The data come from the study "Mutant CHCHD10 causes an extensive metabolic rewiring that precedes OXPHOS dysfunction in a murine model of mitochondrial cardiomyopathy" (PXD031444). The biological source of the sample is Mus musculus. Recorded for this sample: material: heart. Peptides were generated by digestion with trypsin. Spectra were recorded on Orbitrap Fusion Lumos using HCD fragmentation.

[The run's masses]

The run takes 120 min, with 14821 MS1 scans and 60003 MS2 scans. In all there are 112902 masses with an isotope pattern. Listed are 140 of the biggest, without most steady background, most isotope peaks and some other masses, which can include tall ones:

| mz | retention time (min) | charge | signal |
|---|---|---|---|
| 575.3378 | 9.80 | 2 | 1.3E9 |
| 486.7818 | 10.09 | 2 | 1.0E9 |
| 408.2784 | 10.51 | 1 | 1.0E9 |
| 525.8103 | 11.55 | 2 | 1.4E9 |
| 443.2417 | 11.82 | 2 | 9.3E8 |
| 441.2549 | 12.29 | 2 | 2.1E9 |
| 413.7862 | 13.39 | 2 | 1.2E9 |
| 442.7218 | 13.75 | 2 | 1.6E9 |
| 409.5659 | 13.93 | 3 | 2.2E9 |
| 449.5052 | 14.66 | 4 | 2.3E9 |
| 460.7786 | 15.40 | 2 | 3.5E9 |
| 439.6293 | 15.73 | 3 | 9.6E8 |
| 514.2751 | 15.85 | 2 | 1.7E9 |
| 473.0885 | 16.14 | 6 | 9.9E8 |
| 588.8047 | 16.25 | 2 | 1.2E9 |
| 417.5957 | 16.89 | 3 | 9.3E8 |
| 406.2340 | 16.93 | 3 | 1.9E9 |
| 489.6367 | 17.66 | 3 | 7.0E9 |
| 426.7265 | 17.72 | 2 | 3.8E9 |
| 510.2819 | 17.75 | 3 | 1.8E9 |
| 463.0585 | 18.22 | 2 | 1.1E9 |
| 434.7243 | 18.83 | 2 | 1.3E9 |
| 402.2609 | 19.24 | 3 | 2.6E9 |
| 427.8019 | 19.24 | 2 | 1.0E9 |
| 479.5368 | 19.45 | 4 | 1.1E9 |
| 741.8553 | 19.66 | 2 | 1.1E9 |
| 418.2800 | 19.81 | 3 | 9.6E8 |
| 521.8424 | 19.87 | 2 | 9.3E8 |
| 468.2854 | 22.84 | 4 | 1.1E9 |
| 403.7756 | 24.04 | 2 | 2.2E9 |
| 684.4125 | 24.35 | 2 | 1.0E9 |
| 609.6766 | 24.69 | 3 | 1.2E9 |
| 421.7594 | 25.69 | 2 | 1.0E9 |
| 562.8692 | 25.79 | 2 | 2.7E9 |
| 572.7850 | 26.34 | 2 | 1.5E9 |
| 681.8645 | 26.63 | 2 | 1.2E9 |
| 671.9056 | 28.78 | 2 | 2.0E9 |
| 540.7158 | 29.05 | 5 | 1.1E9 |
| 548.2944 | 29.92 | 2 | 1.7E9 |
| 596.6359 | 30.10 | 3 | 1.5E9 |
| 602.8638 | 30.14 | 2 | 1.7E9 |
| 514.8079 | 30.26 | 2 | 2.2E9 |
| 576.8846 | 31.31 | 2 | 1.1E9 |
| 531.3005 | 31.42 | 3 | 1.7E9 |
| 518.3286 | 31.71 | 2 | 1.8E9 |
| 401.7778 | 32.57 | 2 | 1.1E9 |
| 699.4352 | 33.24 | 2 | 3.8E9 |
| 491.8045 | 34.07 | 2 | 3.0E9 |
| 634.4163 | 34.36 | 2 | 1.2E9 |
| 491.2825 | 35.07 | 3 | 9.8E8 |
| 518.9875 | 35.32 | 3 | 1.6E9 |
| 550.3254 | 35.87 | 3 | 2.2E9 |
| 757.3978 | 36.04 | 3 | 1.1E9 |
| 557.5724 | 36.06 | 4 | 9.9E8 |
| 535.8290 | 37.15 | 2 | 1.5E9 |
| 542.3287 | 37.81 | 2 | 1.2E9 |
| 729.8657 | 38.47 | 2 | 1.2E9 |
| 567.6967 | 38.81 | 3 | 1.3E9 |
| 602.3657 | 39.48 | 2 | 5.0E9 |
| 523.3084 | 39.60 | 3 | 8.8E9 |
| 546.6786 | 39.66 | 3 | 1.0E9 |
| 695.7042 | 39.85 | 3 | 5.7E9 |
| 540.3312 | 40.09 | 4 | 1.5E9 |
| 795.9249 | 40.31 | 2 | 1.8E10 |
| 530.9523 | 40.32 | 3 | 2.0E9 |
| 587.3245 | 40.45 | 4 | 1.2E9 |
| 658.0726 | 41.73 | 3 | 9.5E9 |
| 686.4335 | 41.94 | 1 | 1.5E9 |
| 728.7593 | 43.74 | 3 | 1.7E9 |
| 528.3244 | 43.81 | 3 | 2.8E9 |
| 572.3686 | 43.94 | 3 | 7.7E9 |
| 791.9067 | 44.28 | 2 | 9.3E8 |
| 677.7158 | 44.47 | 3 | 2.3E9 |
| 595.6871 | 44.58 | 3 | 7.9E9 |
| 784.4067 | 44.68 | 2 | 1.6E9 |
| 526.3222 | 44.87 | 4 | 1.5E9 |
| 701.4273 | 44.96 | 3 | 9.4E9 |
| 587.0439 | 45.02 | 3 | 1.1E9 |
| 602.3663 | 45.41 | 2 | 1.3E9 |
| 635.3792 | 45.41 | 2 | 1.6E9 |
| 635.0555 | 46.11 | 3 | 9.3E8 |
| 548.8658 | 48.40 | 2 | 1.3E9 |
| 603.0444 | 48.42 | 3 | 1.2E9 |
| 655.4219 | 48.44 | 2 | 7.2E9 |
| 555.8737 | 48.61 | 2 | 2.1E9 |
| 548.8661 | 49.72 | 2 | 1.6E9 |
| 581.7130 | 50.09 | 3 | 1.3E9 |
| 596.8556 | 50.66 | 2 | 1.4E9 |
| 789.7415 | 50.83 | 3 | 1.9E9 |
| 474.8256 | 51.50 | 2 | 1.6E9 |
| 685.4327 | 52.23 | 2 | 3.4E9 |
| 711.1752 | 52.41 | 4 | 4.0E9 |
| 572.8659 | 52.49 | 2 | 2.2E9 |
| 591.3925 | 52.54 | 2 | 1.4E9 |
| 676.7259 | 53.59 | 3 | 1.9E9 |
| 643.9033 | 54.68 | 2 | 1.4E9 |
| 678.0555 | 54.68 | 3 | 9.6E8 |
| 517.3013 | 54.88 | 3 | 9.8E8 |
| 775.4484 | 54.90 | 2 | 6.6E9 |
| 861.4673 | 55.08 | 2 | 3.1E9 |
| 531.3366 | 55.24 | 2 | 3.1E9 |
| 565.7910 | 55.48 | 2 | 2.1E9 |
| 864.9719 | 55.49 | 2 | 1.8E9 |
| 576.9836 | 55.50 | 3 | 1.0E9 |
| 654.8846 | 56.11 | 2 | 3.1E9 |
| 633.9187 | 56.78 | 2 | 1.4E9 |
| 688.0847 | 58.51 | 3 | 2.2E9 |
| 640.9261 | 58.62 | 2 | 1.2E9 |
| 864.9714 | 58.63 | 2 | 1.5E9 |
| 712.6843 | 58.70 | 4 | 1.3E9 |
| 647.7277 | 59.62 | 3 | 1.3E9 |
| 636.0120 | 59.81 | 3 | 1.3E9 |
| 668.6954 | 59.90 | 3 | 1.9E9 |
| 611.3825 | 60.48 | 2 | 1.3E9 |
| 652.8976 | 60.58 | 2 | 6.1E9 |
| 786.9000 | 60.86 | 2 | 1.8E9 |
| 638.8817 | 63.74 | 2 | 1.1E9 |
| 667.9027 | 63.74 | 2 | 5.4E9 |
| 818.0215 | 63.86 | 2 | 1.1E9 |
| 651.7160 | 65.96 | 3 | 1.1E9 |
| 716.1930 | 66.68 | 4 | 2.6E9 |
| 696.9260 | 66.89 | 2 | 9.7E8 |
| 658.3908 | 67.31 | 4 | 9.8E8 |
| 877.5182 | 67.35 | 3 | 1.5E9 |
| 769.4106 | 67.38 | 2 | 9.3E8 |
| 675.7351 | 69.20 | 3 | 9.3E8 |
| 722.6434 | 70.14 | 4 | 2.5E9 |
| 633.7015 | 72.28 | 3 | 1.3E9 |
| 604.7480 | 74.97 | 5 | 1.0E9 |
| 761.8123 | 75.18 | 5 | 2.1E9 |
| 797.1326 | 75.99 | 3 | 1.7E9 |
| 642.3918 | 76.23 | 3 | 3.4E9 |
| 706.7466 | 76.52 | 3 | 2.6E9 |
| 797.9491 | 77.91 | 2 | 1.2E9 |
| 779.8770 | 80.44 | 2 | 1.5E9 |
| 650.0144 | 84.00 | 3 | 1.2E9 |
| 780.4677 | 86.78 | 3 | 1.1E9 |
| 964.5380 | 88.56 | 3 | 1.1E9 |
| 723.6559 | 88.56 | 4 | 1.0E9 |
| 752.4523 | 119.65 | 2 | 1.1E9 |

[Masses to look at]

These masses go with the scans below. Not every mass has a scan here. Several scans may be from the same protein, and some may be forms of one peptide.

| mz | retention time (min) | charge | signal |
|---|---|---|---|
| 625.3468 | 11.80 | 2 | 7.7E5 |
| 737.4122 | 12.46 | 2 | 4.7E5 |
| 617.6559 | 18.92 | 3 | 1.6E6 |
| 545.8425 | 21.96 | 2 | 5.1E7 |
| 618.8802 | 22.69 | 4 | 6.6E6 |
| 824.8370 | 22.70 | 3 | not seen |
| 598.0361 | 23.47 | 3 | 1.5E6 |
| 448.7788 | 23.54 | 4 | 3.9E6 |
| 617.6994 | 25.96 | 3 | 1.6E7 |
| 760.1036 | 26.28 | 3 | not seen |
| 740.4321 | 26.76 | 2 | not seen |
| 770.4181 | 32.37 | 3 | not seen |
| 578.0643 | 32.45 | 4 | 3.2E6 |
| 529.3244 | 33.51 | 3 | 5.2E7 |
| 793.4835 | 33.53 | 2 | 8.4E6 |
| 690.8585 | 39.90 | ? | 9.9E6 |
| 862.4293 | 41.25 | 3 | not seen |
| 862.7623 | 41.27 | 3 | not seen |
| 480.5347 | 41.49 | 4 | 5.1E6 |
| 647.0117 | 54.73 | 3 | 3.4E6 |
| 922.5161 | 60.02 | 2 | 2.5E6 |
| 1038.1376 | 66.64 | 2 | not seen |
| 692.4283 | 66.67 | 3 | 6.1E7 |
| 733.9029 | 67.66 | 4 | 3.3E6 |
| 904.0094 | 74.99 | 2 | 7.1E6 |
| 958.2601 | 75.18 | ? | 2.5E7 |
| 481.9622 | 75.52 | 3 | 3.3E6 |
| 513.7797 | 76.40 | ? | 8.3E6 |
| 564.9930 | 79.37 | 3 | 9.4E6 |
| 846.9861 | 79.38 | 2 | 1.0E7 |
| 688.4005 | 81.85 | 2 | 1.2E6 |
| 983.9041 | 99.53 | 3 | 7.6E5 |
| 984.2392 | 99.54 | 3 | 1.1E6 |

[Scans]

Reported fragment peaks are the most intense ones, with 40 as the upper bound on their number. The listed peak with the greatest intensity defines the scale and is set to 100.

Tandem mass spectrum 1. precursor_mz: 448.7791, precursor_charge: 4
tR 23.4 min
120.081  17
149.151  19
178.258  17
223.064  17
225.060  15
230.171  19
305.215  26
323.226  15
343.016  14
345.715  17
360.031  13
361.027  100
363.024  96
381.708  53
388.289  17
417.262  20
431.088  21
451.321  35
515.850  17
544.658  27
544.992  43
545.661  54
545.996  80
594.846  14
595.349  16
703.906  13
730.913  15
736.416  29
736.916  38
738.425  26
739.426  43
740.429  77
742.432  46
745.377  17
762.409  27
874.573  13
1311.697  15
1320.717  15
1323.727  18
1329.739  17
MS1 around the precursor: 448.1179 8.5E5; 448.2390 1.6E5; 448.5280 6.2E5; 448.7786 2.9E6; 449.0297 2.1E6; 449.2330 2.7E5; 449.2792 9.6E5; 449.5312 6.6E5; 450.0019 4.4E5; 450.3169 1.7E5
Peak identities:
y1 +K(tmtpro): 451.321
y3^2 +FK(tmtpro): 515.850
b4: 762.409
b4^2: 381.708
b4-NH3: 745.377
immonium F: 120.081
intact tag: 305.215
Suggested sequence: (tmtpro)-RGEDFK(tmtpro)K(tmtpro) (highly likely)
Source protein: UBX domain-containing protein 4 (Ubxn4, Q8VCH8)

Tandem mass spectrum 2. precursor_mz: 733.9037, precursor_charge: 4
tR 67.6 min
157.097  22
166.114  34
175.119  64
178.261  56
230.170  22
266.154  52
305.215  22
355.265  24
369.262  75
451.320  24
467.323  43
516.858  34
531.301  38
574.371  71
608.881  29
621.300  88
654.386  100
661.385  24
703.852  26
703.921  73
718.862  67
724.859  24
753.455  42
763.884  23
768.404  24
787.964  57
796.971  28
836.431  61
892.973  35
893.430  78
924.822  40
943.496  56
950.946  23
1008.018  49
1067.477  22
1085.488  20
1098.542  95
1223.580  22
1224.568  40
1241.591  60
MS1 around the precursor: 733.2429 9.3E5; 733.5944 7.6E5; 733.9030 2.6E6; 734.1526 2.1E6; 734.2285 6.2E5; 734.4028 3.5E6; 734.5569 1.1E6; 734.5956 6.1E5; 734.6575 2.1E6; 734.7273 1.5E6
Peak identities:
y1 +R: 175.119
y2^2 +R: 166.114
y4 +AE: 531.301
y4^2: 266.154
y10: 1241.591
y10^2: 621.300
y13^2 +VSV: 763.884
y15^2 +C(cam)V: 893.430
y16^2 +D: 950.946
y19^2 +PVV: 1098.542
b1^2 +(tmtpro)-K(tmtpro): 369.262
b3^2 +PV: 467.323
b4^2 +V: 516.858
b5^2 +D: 574.371
b6^2 +C(cam): 654.386
b7^2 +V: 703.921
b8^2 +V: 753.455
b9^2 +S: 796.971
y10-H2O: 1223.580
y10-NH3: 1224.568
b9-H2O^2: 787.964
intact tag: 305.215
Suggested sequence: (tmtpro)-K(tmtpro)PVVDC(cam)VVSVPSFYTDAERR (almost certain)
Source protein: Heat shock 70 kDa protein 4 (Hspa4, Q61316)

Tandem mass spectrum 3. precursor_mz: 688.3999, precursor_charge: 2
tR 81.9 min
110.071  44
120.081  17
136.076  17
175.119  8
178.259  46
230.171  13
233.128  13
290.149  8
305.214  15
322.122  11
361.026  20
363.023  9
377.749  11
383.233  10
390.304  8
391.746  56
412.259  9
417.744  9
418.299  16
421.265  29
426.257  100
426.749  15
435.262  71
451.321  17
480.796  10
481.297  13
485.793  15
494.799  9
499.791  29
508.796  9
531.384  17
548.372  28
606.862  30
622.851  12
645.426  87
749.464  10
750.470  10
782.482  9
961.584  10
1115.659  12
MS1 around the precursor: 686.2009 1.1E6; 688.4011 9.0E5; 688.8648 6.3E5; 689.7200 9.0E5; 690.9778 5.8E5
Peak identities: none
Suggested sequence: not identified

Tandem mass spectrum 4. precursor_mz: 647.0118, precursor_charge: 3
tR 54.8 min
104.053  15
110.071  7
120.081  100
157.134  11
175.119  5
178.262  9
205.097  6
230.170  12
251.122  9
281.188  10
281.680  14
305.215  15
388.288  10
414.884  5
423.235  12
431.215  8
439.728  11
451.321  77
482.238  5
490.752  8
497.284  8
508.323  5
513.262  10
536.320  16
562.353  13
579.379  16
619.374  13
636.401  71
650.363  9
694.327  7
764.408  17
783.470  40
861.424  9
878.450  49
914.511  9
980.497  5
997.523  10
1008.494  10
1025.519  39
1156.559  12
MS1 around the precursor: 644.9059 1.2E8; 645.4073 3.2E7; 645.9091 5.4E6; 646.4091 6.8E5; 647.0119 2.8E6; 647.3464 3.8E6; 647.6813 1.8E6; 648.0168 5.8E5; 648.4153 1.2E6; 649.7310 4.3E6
Peak identities:
y1 +K(tmtpro): 451.321
y2 +Q: 579.379
y3 +G: 636.401
y4 +F: 783.470
y5 +M: 914.511
b4: 423.235
b5 +L: 536.320
b6 +N: 650.363
b7 +N: 764.408
b8 +N: 878.450
b8^2: 439.728
b9 +F: 1025.519
b9^2: 513.262
b10 +M: 1156.559
y2-NH3: 562.353
y2-NH3^2: 281.680
y3-NH3: 619.374
b8-NH3: 861.424
b8-NH3^2: 431.215
b9-NH3: 1008.494
a2: 157.134
a5: 508.323
a9: 997.523
int FG: 205.097
immonium M: 104.053
immonium H: 110.071
immonium F: 120.081
intact tag: 305.215
Suggested sequence: AITHLNNNFMFGQK(tmtpro) (almost certain)
Source protein: Heterogeneous nuclear ribonucleoprotein L (Hnrnpl, Q8R081)

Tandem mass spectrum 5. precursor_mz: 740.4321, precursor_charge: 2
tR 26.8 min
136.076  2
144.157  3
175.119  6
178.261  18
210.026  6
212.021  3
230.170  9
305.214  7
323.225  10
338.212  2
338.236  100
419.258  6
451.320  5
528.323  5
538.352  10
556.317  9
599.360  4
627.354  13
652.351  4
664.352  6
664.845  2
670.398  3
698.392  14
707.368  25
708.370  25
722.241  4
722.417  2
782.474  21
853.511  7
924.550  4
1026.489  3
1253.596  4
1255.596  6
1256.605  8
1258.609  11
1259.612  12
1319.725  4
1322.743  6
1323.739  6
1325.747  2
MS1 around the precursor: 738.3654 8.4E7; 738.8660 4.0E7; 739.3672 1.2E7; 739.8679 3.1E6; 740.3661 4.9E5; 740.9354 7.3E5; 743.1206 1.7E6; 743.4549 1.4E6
Peak identities:
y1 +K(tmtpro): 451.320
y2 +S: 538.352
y4 +PF: 782.474
y5 +A: 853.511
y6 +A: 924.550
b1 +(tmtpro)-N: 419.258
b2 +H: 556.317
b3 +A: 627.354
b4 +A: 698.392
a2: 528.323
a3: 599.360
a4: 670.398
intact tag: 305.214
Suggested sequence: (tmtpro)-NHAAPFSK(tmtpro) (almost certain)
Source protein: Heat shock 70 kDa protein 4 (Hspa4, Q61316) (or a close relative)

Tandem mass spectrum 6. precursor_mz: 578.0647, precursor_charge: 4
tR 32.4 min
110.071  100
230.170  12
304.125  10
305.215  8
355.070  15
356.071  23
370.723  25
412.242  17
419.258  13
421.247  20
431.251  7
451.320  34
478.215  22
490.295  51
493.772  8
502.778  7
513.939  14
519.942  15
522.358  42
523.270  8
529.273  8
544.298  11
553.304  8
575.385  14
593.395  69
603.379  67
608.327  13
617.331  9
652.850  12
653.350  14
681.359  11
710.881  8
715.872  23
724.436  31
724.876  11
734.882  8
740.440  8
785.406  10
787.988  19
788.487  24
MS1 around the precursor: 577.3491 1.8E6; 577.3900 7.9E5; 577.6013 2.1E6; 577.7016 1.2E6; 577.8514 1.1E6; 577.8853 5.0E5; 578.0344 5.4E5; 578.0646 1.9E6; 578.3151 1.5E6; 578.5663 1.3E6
Peak identities:
y1 +K(tmtpro): 451.320
y2 +A: 522.358
y3 +A: 593.395
y4 +M: 724.436
y5^2 +H: 431.251
y10^2: 653.350
y11^2 +Y: 734.882
y12^2 +T: 785.406
b1 +(tmtpro)-N: 419.258
b2 +A: 490.295
b3 +I: 603.379
b4 +H: 740.440
b4^2: 370.723
b5^2 +T: 421.247
b6^2 +Y: 502.778
b7^2 +T: 553.304
b8^2 +Q: 617.331
b9^2 +A: 652.850
b10^2 +G: 681.359
b11^2 +S: 724.876
b12^3 +H: 529.273
b5-H2O^2: 412.242
b6-H2O^2: 493.772
b7-H2O^2: 544.298
b8-H2O^2: 608.327
b11-H2O^2: 715.872
a3: 575.385
immonium H: 110.071
intact tag: 305.215
Suggested sequence: (tmtpro)-NAIHTYTQAGSHMAAK(tmtpro) (almost certain)
Source protein: Catalase (Cat, P24270)

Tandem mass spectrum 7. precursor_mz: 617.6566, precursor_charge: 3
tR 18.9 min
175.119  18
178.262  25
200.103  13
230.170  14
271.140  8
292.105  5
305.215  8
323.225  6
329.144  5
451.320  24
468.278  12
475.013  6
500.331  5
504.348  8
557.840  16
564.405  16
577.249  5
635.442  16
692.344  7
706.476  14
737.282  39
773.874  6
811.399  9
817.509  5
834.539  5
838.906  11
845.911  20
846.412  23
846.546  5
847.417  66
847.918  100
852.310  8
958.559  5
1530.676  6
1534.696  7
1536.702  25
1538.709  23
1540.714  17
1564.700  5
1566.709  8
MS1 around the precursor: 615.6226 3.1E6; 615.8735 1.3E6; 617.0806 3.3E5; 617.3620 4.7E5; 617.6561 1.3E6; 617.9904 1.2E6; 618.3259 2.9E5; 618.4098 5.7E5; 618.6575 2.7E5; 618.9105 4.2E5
Peak identities:
y1 +R: 175.119
y4 +NC(cam)Q: 577.249
y5 +C(cam): 737.282
y6 +D: 852.310
y8^2 +VK(tmtpro): 692.344
b1 +(tmtpro)-Y: 468.278
b3^2 +VK(tmtpro): 500.331
b4^2 +D: 557.840
intact tag: 305.215
Suggested sequence: (tmtpro)-YVK(tmtpro)DC(cam)NC(cam)QR (almost certain)
Source protein: Multimerin-2 (Mmrn2, A6H6E2)

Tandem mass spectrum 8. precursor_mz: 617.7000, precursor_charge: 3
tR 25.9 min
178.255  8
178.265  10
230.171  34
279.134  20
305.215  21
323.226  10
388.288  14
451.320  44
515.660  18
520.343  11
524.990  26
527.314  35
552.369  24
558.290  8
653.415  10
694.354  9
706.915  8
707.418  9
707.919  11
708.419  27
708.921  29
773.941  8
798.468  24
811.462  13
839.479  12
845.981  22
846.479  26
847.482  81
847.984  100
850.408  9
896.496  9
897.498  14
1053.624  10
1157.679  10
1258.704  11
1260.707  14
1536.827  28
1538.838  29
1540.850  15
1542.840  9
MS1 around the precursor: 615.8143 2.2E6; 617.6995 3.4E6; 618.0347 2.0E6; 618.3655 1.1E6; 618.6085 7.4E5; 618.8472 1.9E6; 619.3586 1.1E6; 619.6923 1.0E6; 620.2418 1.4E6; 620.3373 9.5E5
Peak identities:
y2 +PY: 279.134
y4 +SK(tmtpro): 798.468
b4: 1053.624
b4^2: 527.314
intact tag: 305.215
Suggested sequence: (tmtpro)-SK(tmtpro)NDSK(tmtpro)PY (highly likely)
Source protein: CUGBP Elav-like family member 2 (Celf2, Q9Z0H4) (or a close relative)

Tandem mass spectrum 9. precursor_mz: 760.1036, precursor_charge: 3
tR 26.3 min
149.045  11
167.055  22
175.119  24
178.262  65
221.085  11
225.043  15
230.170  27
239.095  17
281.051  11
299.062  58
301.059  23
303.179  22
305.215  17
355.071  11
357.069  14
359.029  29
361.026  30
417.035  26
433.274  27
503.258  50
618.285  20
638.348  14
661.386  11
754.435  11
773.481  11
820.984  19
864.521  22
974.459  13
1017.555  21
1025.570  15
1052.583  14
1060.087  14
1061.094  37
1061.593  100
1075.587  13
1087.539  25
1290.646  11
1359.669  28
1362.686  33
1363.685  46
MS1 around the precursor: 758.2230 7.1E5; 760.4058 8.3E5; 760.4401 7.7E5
Peak identities:
y1 +R: 175.119
y2 +Q: 303.179
y4 +K(tmtpro)E: 864.521
y8^2: 820.984
b3 +(tmtpro)-FAD: 638.348
parent-NH3^3: 754.435
intact tag: 305.215
Suggested sequence: (tmtpro)-FADTQK(tmtpro)DK(tmtpro)EQR (more likely than not)
Source protein: CUGBP Elav-like family member 2 (Celf2, Q9Z0H4), if the peptide is right
Another precursor seems to contribute: (tmtpro)-QLQVEDAQER, charge 2, m/z 760.41; its peaks: y4 503.258, y5 618.285, b4 773.481, y8 974.459, b6 1017.555, y9 1087.539

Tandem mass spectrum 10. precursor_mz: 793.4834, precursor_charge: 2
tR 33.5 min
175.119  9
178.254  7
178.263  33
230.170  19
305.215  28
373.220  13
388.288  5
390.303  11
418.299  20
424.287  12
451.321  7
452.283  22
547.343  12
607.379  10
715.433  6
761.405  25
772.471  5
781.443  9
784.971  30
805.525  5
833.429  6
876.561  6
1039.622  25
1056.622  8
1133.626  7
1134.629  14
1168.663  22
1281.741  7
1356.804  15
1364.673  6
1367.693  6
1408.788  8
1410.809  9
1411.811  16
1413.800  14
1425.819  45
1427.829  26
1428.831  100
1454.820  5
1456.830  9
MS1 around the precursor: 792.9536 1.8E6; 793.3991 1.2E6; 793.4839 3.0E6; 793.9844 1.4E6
Peak identities:
y1 +R: 175.119
y3 +PT: 373.220
y4 +K(tmtpro): 805.525
y5 +A: 876.561
y6 +Y: 1039.622
y7 +E: 1168.663
b1 +(tmtpro)-I: 418.299
b2 +E: 547.343
b4 +YA: 781.443
b5^2 +K(tmtpro): 607.379
a1: 390.303
parent-NH3^2: 784.971
intact tag: 305.215
Suggested sequence: (tmtpro)-IEYAK(tmtpro)PTR (almost certain)
Source protein: Heterogeneous nuclear ribonucleoprotein L (Hnrnpl, Q8R081)

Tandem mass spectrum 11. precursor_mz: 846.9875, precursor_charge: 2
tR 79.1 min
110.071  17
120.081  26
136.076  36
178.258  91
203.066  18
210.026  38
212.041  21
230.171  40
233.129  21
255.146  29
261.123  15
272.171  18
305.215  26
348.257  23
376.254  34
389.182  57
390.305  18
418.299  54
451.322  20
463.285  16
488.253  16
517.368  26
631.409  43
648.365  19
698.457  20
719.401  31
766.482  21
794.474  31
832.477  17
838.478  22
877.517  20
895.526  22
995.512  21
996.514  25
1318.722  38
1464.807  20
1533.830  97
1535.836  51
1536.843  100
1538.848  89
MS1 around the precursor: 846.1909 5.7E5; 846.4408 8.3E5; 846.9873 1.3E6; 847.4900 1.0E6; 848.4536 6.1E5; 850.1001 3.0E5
Peak identities:
y2 +PR: 272.171
y6: 698.457
b1 +(tmtpro)-A: 376.254
b2 +S: 463.285
b4 +GQ: 648.365
b5 +A: 719.401
b7 +FE: 995.512
y2-NH3: 255.146
a1: 348.257
parent-NH3^2: 838.478
immonium F: 120.081
intact tag: 305.215
b7 iso1: 996.514
Suggested sequence: (tmtpro)-ASGQAFELILSPR (almost certain)
Source protein: Stathmin (Stmn1, P54227)

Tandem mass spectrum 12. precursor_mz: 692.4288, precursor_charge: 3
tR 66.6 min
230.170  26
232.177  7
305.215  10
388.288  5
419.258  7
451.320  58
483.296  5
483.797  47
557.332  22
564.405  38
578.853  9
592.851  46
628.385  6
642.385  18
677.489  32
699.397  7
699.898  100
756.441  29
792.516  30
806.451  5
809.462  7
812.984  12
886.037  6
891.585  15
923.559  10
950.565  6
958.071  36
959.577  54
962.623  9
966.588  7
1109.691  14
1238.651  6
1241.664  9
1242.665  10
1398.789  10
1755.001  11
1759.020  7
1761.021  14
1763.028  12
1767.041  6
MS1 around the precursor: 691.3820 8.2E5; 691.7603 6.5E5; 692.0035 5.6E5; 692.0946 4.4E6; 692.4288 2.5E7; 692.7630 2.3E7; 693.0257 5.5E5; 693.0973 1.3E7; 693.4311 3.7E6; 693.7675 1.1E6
Peak identities:
y1 +K(tmtpro): 451.320
y2 +I: 564.405
y3 +I: 677.489
y4 +D: 792.516
y5 +V: 891.585
y6 +A: 962.623
y7 +F: 1109.691
b1 +(tmtpro)-N: 419.258
b3 +K(tmtpro)D: 966.588
b3^2: 483.797
b4^2 +F: 557.332
b5^2 +A: 592.851
b6^2 +V: 642.385
b7 +D: 1398.789
b7^2: 699.898
b8^2 +I: 756.441
b9^2 +I: 812.984
intact tag: 305.215
Suggested sequence: (tmtpro)-NK(tmtpro)DFAVDIIK(tmtpro) (almost certain)
Source protein: Inorganic pyrophosphatase (Ppa1, Q9D819)

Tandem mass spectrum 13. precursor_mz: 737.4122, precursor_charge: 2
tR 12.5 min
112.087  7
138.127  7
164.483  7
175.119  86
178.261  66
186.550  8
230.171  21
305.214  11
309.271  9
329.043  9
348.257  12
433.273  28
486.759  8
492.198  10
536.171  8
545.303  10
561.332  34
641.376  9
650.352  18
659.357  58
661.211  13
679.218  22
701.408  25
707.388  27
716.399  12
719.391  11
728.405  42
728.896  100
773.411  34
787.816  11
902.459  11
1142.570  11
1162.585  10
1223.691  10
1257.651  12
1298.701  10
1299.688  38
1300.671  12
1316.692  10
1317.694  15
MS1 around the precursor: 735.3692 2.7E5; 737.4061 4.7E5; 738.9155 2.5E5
Peak identities:
y1 +R: 175.119
y5: 701.408
b1 +(tmtpro)-Q: 433.273
b2 +Q: 561.332
b4 +PD: 773.411
b5 +E: 902.459
b8 +QLR: 1299.688
b8^2: 650.352
parent-H2O^2: 728.405
parent-NH3^2: 728.896
immonium R-NH3: 112.087
intact tag: 305.214
Suggested sequence: (tmtpro)-QQPDEQLRR (highly likely)
Source protein: Heterogeneous nuclear ribonucleoprotein L (Hnrnpl, Q8R081)

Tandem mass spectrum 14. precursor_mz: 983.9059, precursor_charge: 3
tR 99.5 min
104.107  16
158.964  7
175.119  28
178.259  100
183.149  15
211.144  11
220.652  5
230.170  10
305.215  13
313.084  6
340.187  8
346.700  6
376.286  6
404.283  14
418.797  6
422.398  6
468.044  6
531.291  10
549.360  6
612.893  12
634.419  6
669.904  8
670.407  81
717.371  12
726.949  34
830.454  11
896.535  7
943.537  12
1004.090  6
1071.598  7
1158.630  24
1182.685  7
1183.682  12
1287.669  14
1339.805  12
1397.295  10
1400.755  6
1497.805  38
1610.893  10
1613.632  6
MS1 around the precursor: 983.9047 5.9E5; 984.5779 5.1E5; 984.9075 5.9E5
Peak identities:
y1 +R: 175.119
y4 +QLD: 531.291
y5 +W: 717.371
y6 +L: 830.454
y7 +L: 943.537
y8 +Q: 1071.598
y9 +S: 1158.630
y10 +E: 1287.669
y11 +I: 1400.755
y12 +P: 1497.805
y13 +L: 1610.893
b1 +(tmtpro)-V: 404.283
b2^2 +K(tmtpro): 418.797
b6^2: 612.893
b7 +D: 1339.805
b7^2: 670.407
b8^2 +L: 726.949
b11^2 +PIE: 896.535
b13^2 +SQ: 1004.090
a1: 376.286
int LP-CO: 183.149
int LP: 211.144
int PIE: 340.187
intact tag: 305.215
Suggested sequence: (tmtpro)-VK(tmtpro)TSTVDLPIESQLLWQLDR (almost certain)
Source protein: a variant or close relative of Heat shock 70 kDa protein 4 (Hspa4, Q61316)

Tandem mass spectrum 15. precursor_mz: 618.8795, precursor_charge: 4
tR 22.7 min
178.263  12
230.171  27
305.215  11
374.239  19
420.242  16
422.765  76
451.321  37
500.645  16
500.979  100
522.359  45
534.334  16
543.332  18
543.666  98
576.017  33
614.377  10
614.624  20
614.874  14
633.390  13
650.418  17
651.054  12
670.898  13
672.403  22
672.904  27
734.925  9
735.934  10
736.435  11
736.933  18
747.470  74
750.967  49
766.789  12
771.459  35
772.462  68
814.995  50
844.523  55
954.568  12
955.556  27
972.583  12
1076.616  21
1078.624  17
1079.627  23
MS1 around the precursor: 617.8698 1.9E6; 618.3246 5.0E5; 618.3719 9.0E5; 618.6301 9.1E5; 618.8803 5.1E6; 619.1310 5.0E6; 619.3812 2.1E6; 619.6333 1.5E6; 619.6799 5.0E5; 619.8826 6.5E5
Peak identities:
y1 +K(tmtpro): 451.321
y2 +A: 522.359
y3 +Q: 650.418
y4 +P: 747.470
y4^2: 374.239
y5 +P: 844.523
y5^2: 422.765
y6 +Q: 972.583
b1 +(tmtpro)-D: 420.242
b5^2: 750.967
b5^3: 500.979
b6^2 +Q: 814.995
b6^3: 543.666
b7^3 +P: 576.017
b9^3 +PQ: 651.054
y3-NH3: 633.390
y6-NH3: 955.556
parent-H2O^4: 614.377
parent-NH3^4: 614.624
intact tag: 305.215
parent-NH3^4 iso1: 614.874
Suggested sequence: (tmtpro)-DK(tmtpro)K(tmtpro)TDQPPQAK(tmtpro) (almost certain)
Source protein: Heat shock 70 kDa protein 4 (Hspa4, Q61316)

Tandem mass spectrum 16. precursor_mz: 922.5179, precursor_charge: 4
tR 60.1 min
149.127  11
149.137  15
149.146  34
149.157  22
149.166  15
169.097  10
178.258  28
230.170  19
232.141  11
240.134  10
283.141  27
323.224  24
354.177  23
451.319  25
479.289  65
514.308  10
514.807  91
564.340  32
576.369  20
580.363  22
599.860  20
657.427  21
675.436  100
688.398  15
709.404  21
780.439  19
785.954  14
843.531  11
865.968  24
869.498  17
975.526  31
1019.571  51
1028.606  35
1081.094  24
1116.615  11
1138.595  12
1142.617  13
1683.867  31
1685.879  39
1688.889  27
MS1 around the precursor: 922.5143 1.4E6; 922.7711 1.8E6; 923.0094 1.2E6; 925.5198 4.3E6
Peak identities: none
Suggested sequence: unidentified

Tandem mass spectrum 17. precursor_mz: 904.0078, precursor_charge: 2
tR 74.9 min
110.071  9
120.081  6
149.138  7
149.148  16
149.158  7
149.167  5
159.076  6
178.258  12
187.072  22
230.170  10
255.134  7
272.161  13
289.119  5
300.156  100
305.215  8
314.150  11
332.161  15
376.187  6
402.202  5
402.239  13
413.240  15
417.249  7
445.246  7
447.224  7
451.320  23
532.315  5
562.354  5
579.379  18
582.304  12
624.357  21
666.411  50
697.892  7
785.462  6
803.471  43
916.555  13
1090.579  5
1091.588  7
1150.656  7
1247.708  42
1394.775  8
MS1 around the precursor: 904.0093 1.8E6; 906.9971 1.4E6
Peak identities:
y1 +K(tmtpro): 451.320
y2 +Q: 579.379
y3 +S: 666.411
y4 +H: 803.471
y5 +I: 916.555
y6^2 +F: 532.315
y7 +S: 1150.656
y8 +P: 1247.708
y8^2: 624.357
y9 +F: 1394.775
y9^2: 697.892
b2 +DA: 187.072
b3 +I: 300.156
b4 +L: 413.240
y2-NH3: 562.354
y4-H2O: 785.462
a2: 159.076
a3: 272.161
int FPS-H2O: 314.150
int FPS: 332.161
int LFPS: 445.246
int PSFIH: 582.304
immonium H: 110.071
immonium F: 120.081
intact tag: 305.215
Suggested sequence: DAILFPSFIHSQK(tmtpro) (about even); or DALLFPSFIHSQK(tmtpro) (about even)
Source protein: Catalase (Cat, P24270)

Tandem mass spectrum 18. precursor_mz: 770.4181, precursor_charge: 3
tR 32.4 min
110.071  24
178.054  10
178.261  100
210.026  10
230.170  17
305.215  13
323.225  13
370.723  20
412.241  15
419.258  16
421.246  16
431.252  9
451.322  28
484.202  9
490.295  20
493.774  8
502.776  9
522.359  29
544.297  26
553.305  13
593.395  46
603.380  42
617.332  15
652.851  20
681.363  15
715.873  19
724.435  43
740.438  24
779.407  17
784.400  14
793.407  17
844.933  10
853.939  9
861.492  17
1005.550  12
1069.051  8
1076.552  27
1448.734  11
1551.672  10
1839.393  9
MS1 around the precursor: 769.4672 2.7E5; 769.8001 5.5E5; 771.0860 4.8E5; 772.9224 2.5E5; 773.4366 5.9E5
Same neutral mass as scan 6, in a different charge state and at about the same time. Recurring here: that scan's b8^2, b9^2, b10^2, y1, y2, y3, y4 and y5^2.
Peak identities:
y1 +K(tmtpro): 451.322
y2 +A: 522.359
y3 +A: 593.395
y4 +M: 724.435
y5 +H: 861.492
y5^2: 431.252
y7 +GS: 1005.550
y13^2: 853.939
b1 +(tmtpro)-N: 419.258
b2 +A: 490.295
b3 +I: 603.380
b4 +H: 740.438
b4^2: 370.723
b5^2 +T: 421.246
b6^2 +Y: 502.776
b7^2 +T: 553.305
b8^2 +Q: 617.332
b9^2 +A: 652.851
b10^2 +G: 681.363
b11 +S: 1448.734
b12^2 +H: 793.407
y13-H2O^2: 844.933
b5-H2O^2: 412.241
b6-H2O^2: 493.774
b7-H2O^2: 544.297
b11-H2O^2: 715.873
b12-H2O^2: 784.400
immonium H: 110.071
intact tag: 305.215
Suggested sequence: (tmtpro)-NAIHTYTQAGSHMAAK(tmtpro) (almost certain)
Source protein: Catalase (Cat, P24270)

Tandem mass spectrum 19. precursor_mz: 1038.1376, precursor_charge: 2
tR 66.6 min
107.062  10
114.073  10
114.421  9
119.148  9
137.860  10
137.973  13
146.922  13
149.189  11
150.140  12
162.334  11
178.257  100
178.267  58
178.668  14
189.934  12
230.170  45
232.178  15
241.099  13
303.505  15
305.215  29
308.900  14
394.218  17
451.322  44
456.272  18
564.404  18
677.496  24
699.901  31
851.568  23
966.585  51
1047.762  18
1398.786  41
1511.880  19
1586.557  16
Same neutral mass as scan 12, in a different charge state and at about the same time. The peaks in common include that scan's b3, b7, b7^2, y1, y2 and y3.
Peak identities:
y1 +K(tmtpro): 451.322
y2 +I: 564.404
y3 +I: 677.496
b2 +(tmtpro)-NK(tmtpro): 851.568
b3 +D: 966.585
b7: 1398.786
b7^2: 699.901
b8 +I: 1511.880
intact tag: 305.215
Suggested sequence: (tmtpro)-NK(tmtpro)DFAVDIIK(tmtpro) (almost certain)
Source protein: Inorganic pyrophosphatase (Ppa1, Q9D819)

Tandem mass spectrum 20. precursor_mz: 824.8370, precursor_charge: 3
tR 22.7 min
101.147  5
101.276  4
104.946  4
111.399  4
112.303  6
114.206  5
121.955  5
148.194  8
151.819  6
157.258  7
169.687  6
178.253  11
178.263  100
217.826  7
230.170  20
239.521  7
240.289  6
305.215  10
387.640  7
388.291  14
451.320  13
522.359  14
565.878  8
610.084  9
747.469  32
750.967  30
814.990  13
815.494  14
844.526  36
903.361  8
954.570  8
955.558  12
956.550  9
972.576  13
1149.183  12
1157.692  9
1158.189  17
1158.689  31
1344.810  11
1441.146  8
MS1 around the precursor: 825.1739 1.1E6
Same neutral mass as scan 15, at another charge and at about the same time. The peaks in common include scan 15's b5^2, b6^2, y1, y2, y4, y5 and y6.
Peak identities:
y1 +K(tmtpro): 451.320
y2 +A: 522.359
y4 +PQ: 747.469
y5 +P: 844.526
y6 +Q: 972.576
b5^2: 750.967
b6^2 +Q: 814.990
y6-NH3: 955.558
intact tag: 305.215
b6^2 iso1: 815.494
Suggested sequence: (tmtpro)-DK(tmtpro)K(tmtpro)TDQPPQAK(tmtpro) (almost certain)
Source protein: Heat shock 70 kDa protein 4 (Hspa4, Q61316)

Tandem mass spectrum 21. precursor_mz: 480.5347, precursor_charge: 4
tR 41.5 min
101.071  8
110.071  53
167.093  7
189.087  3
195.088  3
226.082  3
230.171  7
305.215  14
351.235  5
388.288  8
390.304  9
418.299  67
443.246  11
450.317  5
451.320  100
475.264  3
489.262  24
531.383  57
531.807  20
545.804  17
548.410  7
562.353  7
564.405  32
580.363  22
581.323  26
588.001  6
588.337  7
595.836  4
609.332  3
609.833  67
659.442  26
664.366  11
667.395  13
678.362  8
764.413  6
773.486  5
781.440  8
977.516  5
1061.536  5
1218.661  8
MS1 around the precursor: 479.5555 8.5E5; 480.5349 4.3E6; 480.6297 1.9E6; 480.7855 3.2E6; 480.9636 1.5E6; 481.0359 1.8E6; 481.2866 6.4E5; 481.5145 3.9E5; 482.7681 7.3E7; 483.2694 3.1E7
Peak identities:
y1 +K(tmtpro): 451.320
y2 +L: 564.405
y3^2 +H: 351.235
b5: 977.516
b5^2: 489.262
b6^2 +I: 545.804
b7^2 +A: 581.323
b8 +G: 1218.661
b8^2: 609.833
b9^2 +H: 678.362
y9-H2O^2: 664.366
int GH-CO: 167.093
int GH: 195.088
immonium H: 110.071
intact tag: 305.215
Suggested sequence: (tmtpro)-RLC(cam)ENIAGHLK(tmtpro) (almost certain)
Source protein: Catalase (Cat, P24270)

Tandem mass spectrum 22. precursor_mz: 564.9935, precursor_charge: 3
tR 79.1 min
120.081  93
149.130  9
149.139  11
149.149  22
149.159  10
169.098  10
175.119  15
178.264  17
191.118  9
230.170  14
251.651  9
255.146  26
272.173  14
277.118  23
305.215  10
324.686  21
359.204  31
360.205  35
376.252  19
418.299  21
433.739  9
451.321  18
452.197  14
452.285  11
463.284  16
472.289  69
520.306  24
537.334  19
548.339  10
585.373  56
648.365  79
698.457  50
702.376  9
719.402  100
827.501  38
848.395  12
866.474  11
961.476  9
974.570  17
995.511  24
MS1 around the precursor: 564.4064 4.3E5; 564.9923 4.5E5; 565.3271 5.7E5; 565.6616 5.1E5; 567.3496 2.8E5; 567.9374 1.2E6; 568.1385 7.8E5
Same neutral mass as scan 11, at another charge and at about the same time. Recurring here: that scan's b1, b2, b4, b5, b7, y2 and y6.
Peak identities:
y1 +R: 175.119
y2 +P: 272.173
y3 +S: 359.204
y4 +L: 472.289
y5 +I: 585.373
y6 +L: 698.457
y7 +E: 827.501
y8 +F: 974.570
b1 +(tmtpro)-A: 376.252
b2 +S: 463.284
b3 +G: 520.306
b4 +Q: 648.365
b5 +A: 719.402
b6 +F: 866.474
b7 +E: 995.511
y2-NH3: 255.146
b5-NH3: 702.376
int FE: 277.118
immonium F: 120.081
intact tag: 305.215
Suggested sequence: (tmtpro)-ASGQAFELILSPR (almost certain)
Source protein: Stathmin (Stmn1, P54227)

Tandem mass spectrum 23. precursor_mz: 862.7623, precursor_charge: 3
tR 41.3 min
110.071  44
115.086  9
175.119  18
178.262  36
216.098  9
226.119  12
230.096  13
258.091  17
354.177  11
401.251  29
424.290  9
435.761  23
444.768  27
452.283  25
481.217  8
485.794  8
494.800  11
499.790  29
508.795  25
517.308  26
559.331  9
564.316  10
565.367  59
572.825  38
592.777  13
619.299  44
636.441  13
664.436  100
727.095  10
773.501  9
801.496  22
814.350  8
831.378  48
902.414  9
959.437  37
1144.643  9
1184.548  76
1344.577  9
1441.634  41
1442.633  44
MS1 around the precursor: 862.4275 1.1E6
Peak identities:
y1 +R: 175.119
y5: 619.299
y7 +PD: 831.378
y8 +A: 902.414
y9 +G: 959.437
y11 +PQ: 1184.548
y11^2: 592.777
y12 +C(cam): 1344.577
y13 +P: 1441.634
b1 +(tmtpro)-F: 452.283
b2 +L: 565.367
b3 +V: 664.436
b4 +H: 801.496
b4^2: 401.251
b5^2 +S: 444.768
b6^2 +Q: 508.795
b7 +Q: 1144.643
b7^2: 572.825
y7-NH3: 814.350
b5-H2O^2: 435.761
b6-H2O^2: 499.790
b7-NH3^2: 564.316
a1: 424.290
a3: 636.441
a4: 773.501
int SQ: 216.098
int QP: 226.119
int PC(cam)-CO: 230.096
int PC(cam): 258.091
int QQP: 354.177
int HSQQ: 481.217
immonium H: 110.071
y13 iso1: 1442.633
Suggested sequence: (tmtpro)-FLVHSQQPC(cam)PQGAPDC(cam)QGVR selected as M+1 (almost certain)
Source protein: Multimerin-2 (Mmrn2, A6H6E2)

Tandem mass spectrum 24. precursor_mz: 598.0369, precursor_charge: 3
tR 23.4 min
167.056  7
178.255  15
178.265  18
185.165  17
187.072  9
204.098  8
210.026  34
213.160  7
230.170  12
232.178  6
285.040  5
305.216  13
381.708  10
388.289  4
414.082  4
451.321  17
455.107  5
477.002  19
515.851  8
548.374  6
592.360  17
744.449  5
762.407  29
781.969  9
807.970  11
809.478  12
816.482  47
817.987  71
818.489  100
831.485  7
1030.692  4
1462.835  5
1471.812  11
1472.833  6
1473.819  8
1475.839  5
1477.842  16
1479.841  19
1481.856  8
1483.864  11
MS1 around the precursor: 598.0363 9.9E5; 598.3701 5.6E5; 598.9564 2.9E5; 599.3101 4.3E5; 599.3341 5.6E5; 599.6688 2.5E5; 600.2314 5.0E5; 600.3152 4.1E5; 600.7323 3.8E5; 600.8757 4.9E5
Same neutral mass as scan 1, at another charge and at about the same time. Shared peaks include scan 1's b4, b4^2, y1 and y3^2.
Peak identities:
y1 +K(tmtpro): 451.321
y3 +FK(tmtpro): 1030.692
y3^2: 515.851
b4: 762.407
b4^2: 381.708
parent-NH3^3: 592.360
intact tag: 305.216
Suggested sequence: (tmtpro)-RGEDFK(tmtpro)K(tmtpro) (more likely than not)
Source protein: UBX domain-containing protein 4 (Ubxn4, Q8VCH8), if the peptide is right

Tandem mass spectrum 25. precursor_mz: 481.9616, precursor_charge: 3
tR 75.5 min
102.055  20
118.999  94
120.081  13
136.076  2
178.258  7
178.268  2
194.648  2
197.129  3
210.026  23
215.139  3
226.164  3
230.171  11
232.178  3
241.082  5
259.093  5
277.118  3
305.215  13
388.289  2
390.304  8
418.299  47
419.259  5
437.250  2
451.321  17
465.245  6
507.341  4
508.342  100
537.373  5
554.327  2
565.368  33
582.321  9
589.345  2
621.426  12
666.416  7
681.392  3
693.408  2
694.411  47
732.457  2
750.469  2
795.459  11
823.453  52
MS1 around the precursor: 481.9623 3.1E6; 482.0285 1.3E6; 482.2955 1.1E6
Peak identities:
y1 +K(tmtpro): 451.321
y1^2: 226.164
y2 +G: 508.342
y3 +L: 621.426
y4 +E: 750.469
b1 +(tmtpro)-L: 418.299
b2 +F: 565.368
b3 +E: 694.411
b4 +E: 823.453
y4-H2O: 732.457
a1: 390.304
a2: 537.373
a3: 666.416
a4: 795.459
int EE-H2O: 241.082
int EE: 259.093
int FE: 277.118
immonium E: 102.055
immonium F: 120.081
intact tag: 305.215
Suggested sequence: (tmtpro)-LFEELGK(tmtpro) (almost certain)
Source protein: Heat shock 70 kDa protein 4 (Hspa4, Q61316) (or a close relative)

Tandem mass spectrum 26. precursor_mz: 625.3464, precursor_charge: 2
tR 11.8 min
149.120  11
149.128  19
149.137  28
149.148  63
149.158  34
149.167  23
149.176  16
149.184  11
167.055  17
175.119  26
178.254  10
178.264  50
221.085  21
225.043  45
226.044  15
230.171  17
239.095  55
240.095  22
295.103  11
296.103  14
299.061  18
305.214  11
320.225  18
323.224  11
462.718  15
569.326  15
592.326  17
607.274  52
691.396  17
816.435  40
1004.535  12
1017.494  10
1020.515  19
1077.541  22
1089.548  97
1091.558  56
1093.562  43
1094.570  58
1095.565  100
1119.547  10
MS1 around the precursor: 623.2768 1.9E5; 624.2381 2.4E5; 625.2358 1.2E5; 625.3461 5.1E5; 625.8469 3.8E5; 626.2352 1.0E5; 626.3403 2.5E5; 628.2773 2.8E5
Peak identities:
y1 +R: 175.119
y8: 816.435
b3 +(tmtpro)-EGT: 592.326
b4 +V: 691.396
b7 +GQQ: 1004.535
intact tag: 305.214
Suggested sequence: (tmtpro)-EGTVGQQAR (highly likely)
Source protein: FHF complex subunit HOOK-interacting protein 1A (Fhip1a, Q505K2)

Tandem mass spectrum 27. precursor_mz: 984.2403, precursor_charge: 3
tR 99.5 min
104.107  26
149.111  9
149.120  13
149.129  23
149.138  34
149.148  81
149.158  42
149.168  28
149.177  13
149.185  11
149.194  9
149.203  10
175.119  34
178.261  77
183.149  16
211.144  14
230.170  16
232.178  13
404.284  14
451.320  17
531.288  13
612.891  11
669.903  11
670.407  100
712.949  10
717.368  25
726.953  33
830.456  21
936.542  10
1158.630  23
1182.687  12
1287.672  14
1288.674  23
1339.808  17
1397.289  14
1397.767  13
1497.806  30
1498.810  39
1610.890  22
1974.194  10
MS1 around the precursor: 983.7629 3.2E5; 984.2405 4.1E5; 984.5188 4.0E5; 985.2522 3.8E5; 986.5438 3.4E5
Peak identities:
y1 +R: 175.119
y4 +QLD: 531.288
y5 +W: 717.368
y6 +L: 830.456
y9 +SQL: 1158.630
y10 +E: 1287.672
y12 +PI: 1497.806
y13 +L: 1610.890
b1 +(tmtpro)-V: 404.284
b6^2: 612.891
b7 +D: 1339.808
b7^2: 670.407
b8^2 +L: 726.953
y10 iso1: 1288.674
y12 iso1: 1498.810
Suggested sequence: (tmtpro)-VK(tmtpro)TSTVDLPIESQLLWQLDR selected as M+1 (almost certain)
Source protein: a variant or close relative of Heat shock 70 kDa protein 4 (Hspa4, Q61316)

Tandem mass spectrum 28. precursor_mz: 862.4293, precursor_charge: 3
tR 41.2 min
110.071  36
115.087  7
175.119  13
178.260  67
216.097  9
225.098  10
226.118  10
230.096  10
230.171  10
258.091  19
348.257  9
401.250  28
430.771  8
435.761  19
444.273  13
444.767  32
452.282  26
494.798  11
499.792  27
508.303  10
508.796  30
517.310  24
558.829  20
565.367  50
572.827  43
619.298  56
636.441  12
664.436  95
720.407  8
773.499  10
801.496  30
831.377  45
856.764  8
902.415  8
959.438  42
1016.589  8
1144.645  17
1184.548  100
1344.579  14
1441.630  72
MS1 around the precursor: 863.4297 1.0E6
Peak identities:
y1 +R: 175.119
y5: 619.298
y7 +PD: 831.377
y8 +A: 902.415
y9 +G: 959.438
y11 +PQ: 1184.548
y12 +C(cam): 1344.579
y13 +P: 1441.630
b1 +(tmtpro)-F: 452.282
b2 +L: 565.367
b3 +V: 664.436
b4 +H: 801.496
b4^2: 401.250
b5^2 +S: 444.767
b6 +Q: 1016.589
b6^2: 508.796
b7 +Q: 1144.645
b7^2: 572.827
b5-H2O^2: 435.761
b6-H2O^2: 499.792
a3: 636.441
a4: 773.499
int SQ: 216.097
int HS: 225.098
int QP: 226.118
int PC(cam)-CO: 230.096
int PC(cam): 258.091
immonium H: 110.071
Suggested sequence: (tmtpro)-FLVHSQQPC(cam)PQGAPDC(cam)QGVR (almost certain)
Source protein: Multimerin-2 (Mmrn2, A6H6E2)

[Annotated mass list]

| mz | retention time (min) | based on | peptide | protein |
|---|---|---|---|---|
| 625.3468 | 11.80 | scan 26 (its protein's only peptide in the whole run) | (tmtpro)-EGTVGQQAR | Fhip1a (rests on one peptide) |
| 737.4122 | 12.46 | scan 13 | (tmtpro)-QQPDEQLRR | Hnrnpl |
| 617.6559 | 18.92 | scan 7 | (tmtpro)-YVK(tmtpro)DC(cam)NC(cam)QR | Mmrn2 |
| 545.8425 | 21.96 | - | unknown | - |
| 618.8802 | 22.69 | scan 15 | (tmtpro)-DK(tmtpro)K(tmtpro)TDQPPQAK(tmtpro) | Hspa4 |
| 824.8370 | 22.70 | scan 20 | (tmtpro)-DK(tmtpro)K(tmtpro)TDQPPQAK(tmtpro) | Hspa4 |
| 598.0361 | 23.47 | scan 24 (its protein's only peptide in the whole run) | (tmtpro)-RGEDFK(tmtpro)K(tmtpro) (uncertain) | Ubxn4, if the peptide is right (rests on one peptide) |
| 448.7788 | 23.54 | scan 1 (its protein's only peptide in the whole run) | (tmtpro)-RGEDFK(tmtpro)K(tmtpro) | Ubxn4 (rests on one peptide) |
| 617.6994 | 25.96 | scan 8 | (tmtpro)-SK(tmtpro)NDSK(tmtpro)PY | Celf2 (or a close relative) |
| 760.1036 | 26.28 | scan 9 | (tmtpro)-FADTQK(tmtpro)DK(tmtpro)EQR (uncertain) | Celf2, if the peptide is right |
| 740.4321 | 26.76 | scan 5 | (tmtpro)-NHAAPFSK(tmtpro) | Hspa4 (or a close relative) |
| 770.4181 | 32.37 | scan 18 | (tmtpro)-NAIHTYTQAGSHMAAK(tmtpro) | Cat |
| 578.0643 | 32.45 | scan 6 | (tmtpro)-NAIHTYTQAGSHMAAK(tmtpro) | Cat |
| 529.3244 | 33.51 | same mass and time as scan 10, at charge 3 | (tmtpro)-IEYAK(tmtpro)PTR | Hnrnpl |
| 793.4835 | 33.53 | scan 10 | (tmtpro)-IEYAK(tmtpro)PTR | Hnrnpl |
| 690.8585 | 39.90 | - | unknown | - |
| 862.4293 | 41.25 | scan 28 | (tmtpro)-FLVHSQQPC(cam)PQGAPDC(cam)QGVR | Mmrn2 |
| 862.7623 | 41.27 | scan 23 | (tmtpro)-FLVHSQQPC(cam)PQGAPDC(cam)QGVR selected as M+1 | Mmrn2 |
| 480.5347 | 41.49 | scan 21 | (tmtpro)-RLC(cam)ENIAGHLK(tmtpro) | Cat |
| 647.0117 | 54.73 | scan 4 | AITHLNNNFMFGQK(tmtpro) | Hnrnpl |
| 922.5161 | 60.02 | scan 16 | unknown | - |
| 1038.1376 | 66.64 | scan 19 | (tmtpro)-NK(tmtpro)DFAVDIIK(tmtpro) | Ppa1 |
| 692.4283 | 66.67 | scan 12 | (tmtpro)-NK(tmtpro)DFAVDIIK(tmtpro) | Ppa1 |
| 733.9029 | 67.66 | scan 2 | (tmtpro)-K(tmtpro)PVVDC(cam)VVSVPSFYTDAERR | Hspa4 |
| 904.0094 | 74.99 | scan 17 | DAILFPSFIHSQK(tmtpro) (I or L uncertain) | Cat |
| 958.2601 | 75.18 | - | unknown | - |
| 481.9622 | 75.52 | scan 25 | (tmtpro)-LFEELGK(tmtpro) | Hspa4 (or a close relative) |
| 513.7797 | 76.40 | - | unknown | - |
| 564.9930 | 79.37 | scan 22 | (tmtpro)-ASGQAFELILSPR | Stmn1 |
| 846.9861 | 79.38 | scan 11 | (tmtpro)-ASGQAFELILSPR | Stmn1 |
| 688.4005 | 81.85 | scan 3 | unknown | - |
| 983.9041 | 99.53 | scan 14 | (tmtpro)-VK(tmtpro)TSTVDLPIESQLLWQLDR | a variant or close relative of Hspa4 |
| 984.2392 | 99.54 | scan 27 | (tmtpro)-VK(tmtpro)TSTVDLPIESQLLWQLDR selected as M+1 | a variant or close relative of Hspa4 |

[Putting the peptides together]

- Scans 2, 5, 14, 15, 20, 25 and 27: 5 peptides of Heat shock 70 kDa protein 4 (Hspa4, Q61316) or of its close relatives.
- Scans 4, 10 and 13: 3 peptides of Heterogeneous nuclear ribonucleoprotein L (Hnrnpl, Q8R081). These scans cover residues 20-28, 262-269 and 432-445 of its 586 residues.
- Scans 6, 17, 18 and 21: 3 peptides of Catalase (Cat, P24270). These scans cover residues 157-169, 458-468 and 507-522 of its 527 residues.
- Scans 7, 23 and 28: 2 peptides of Multimerin-2 (Mmrn2, A6H6E2). These scans cover residues 77-96 and 488-496 of its 943 residues.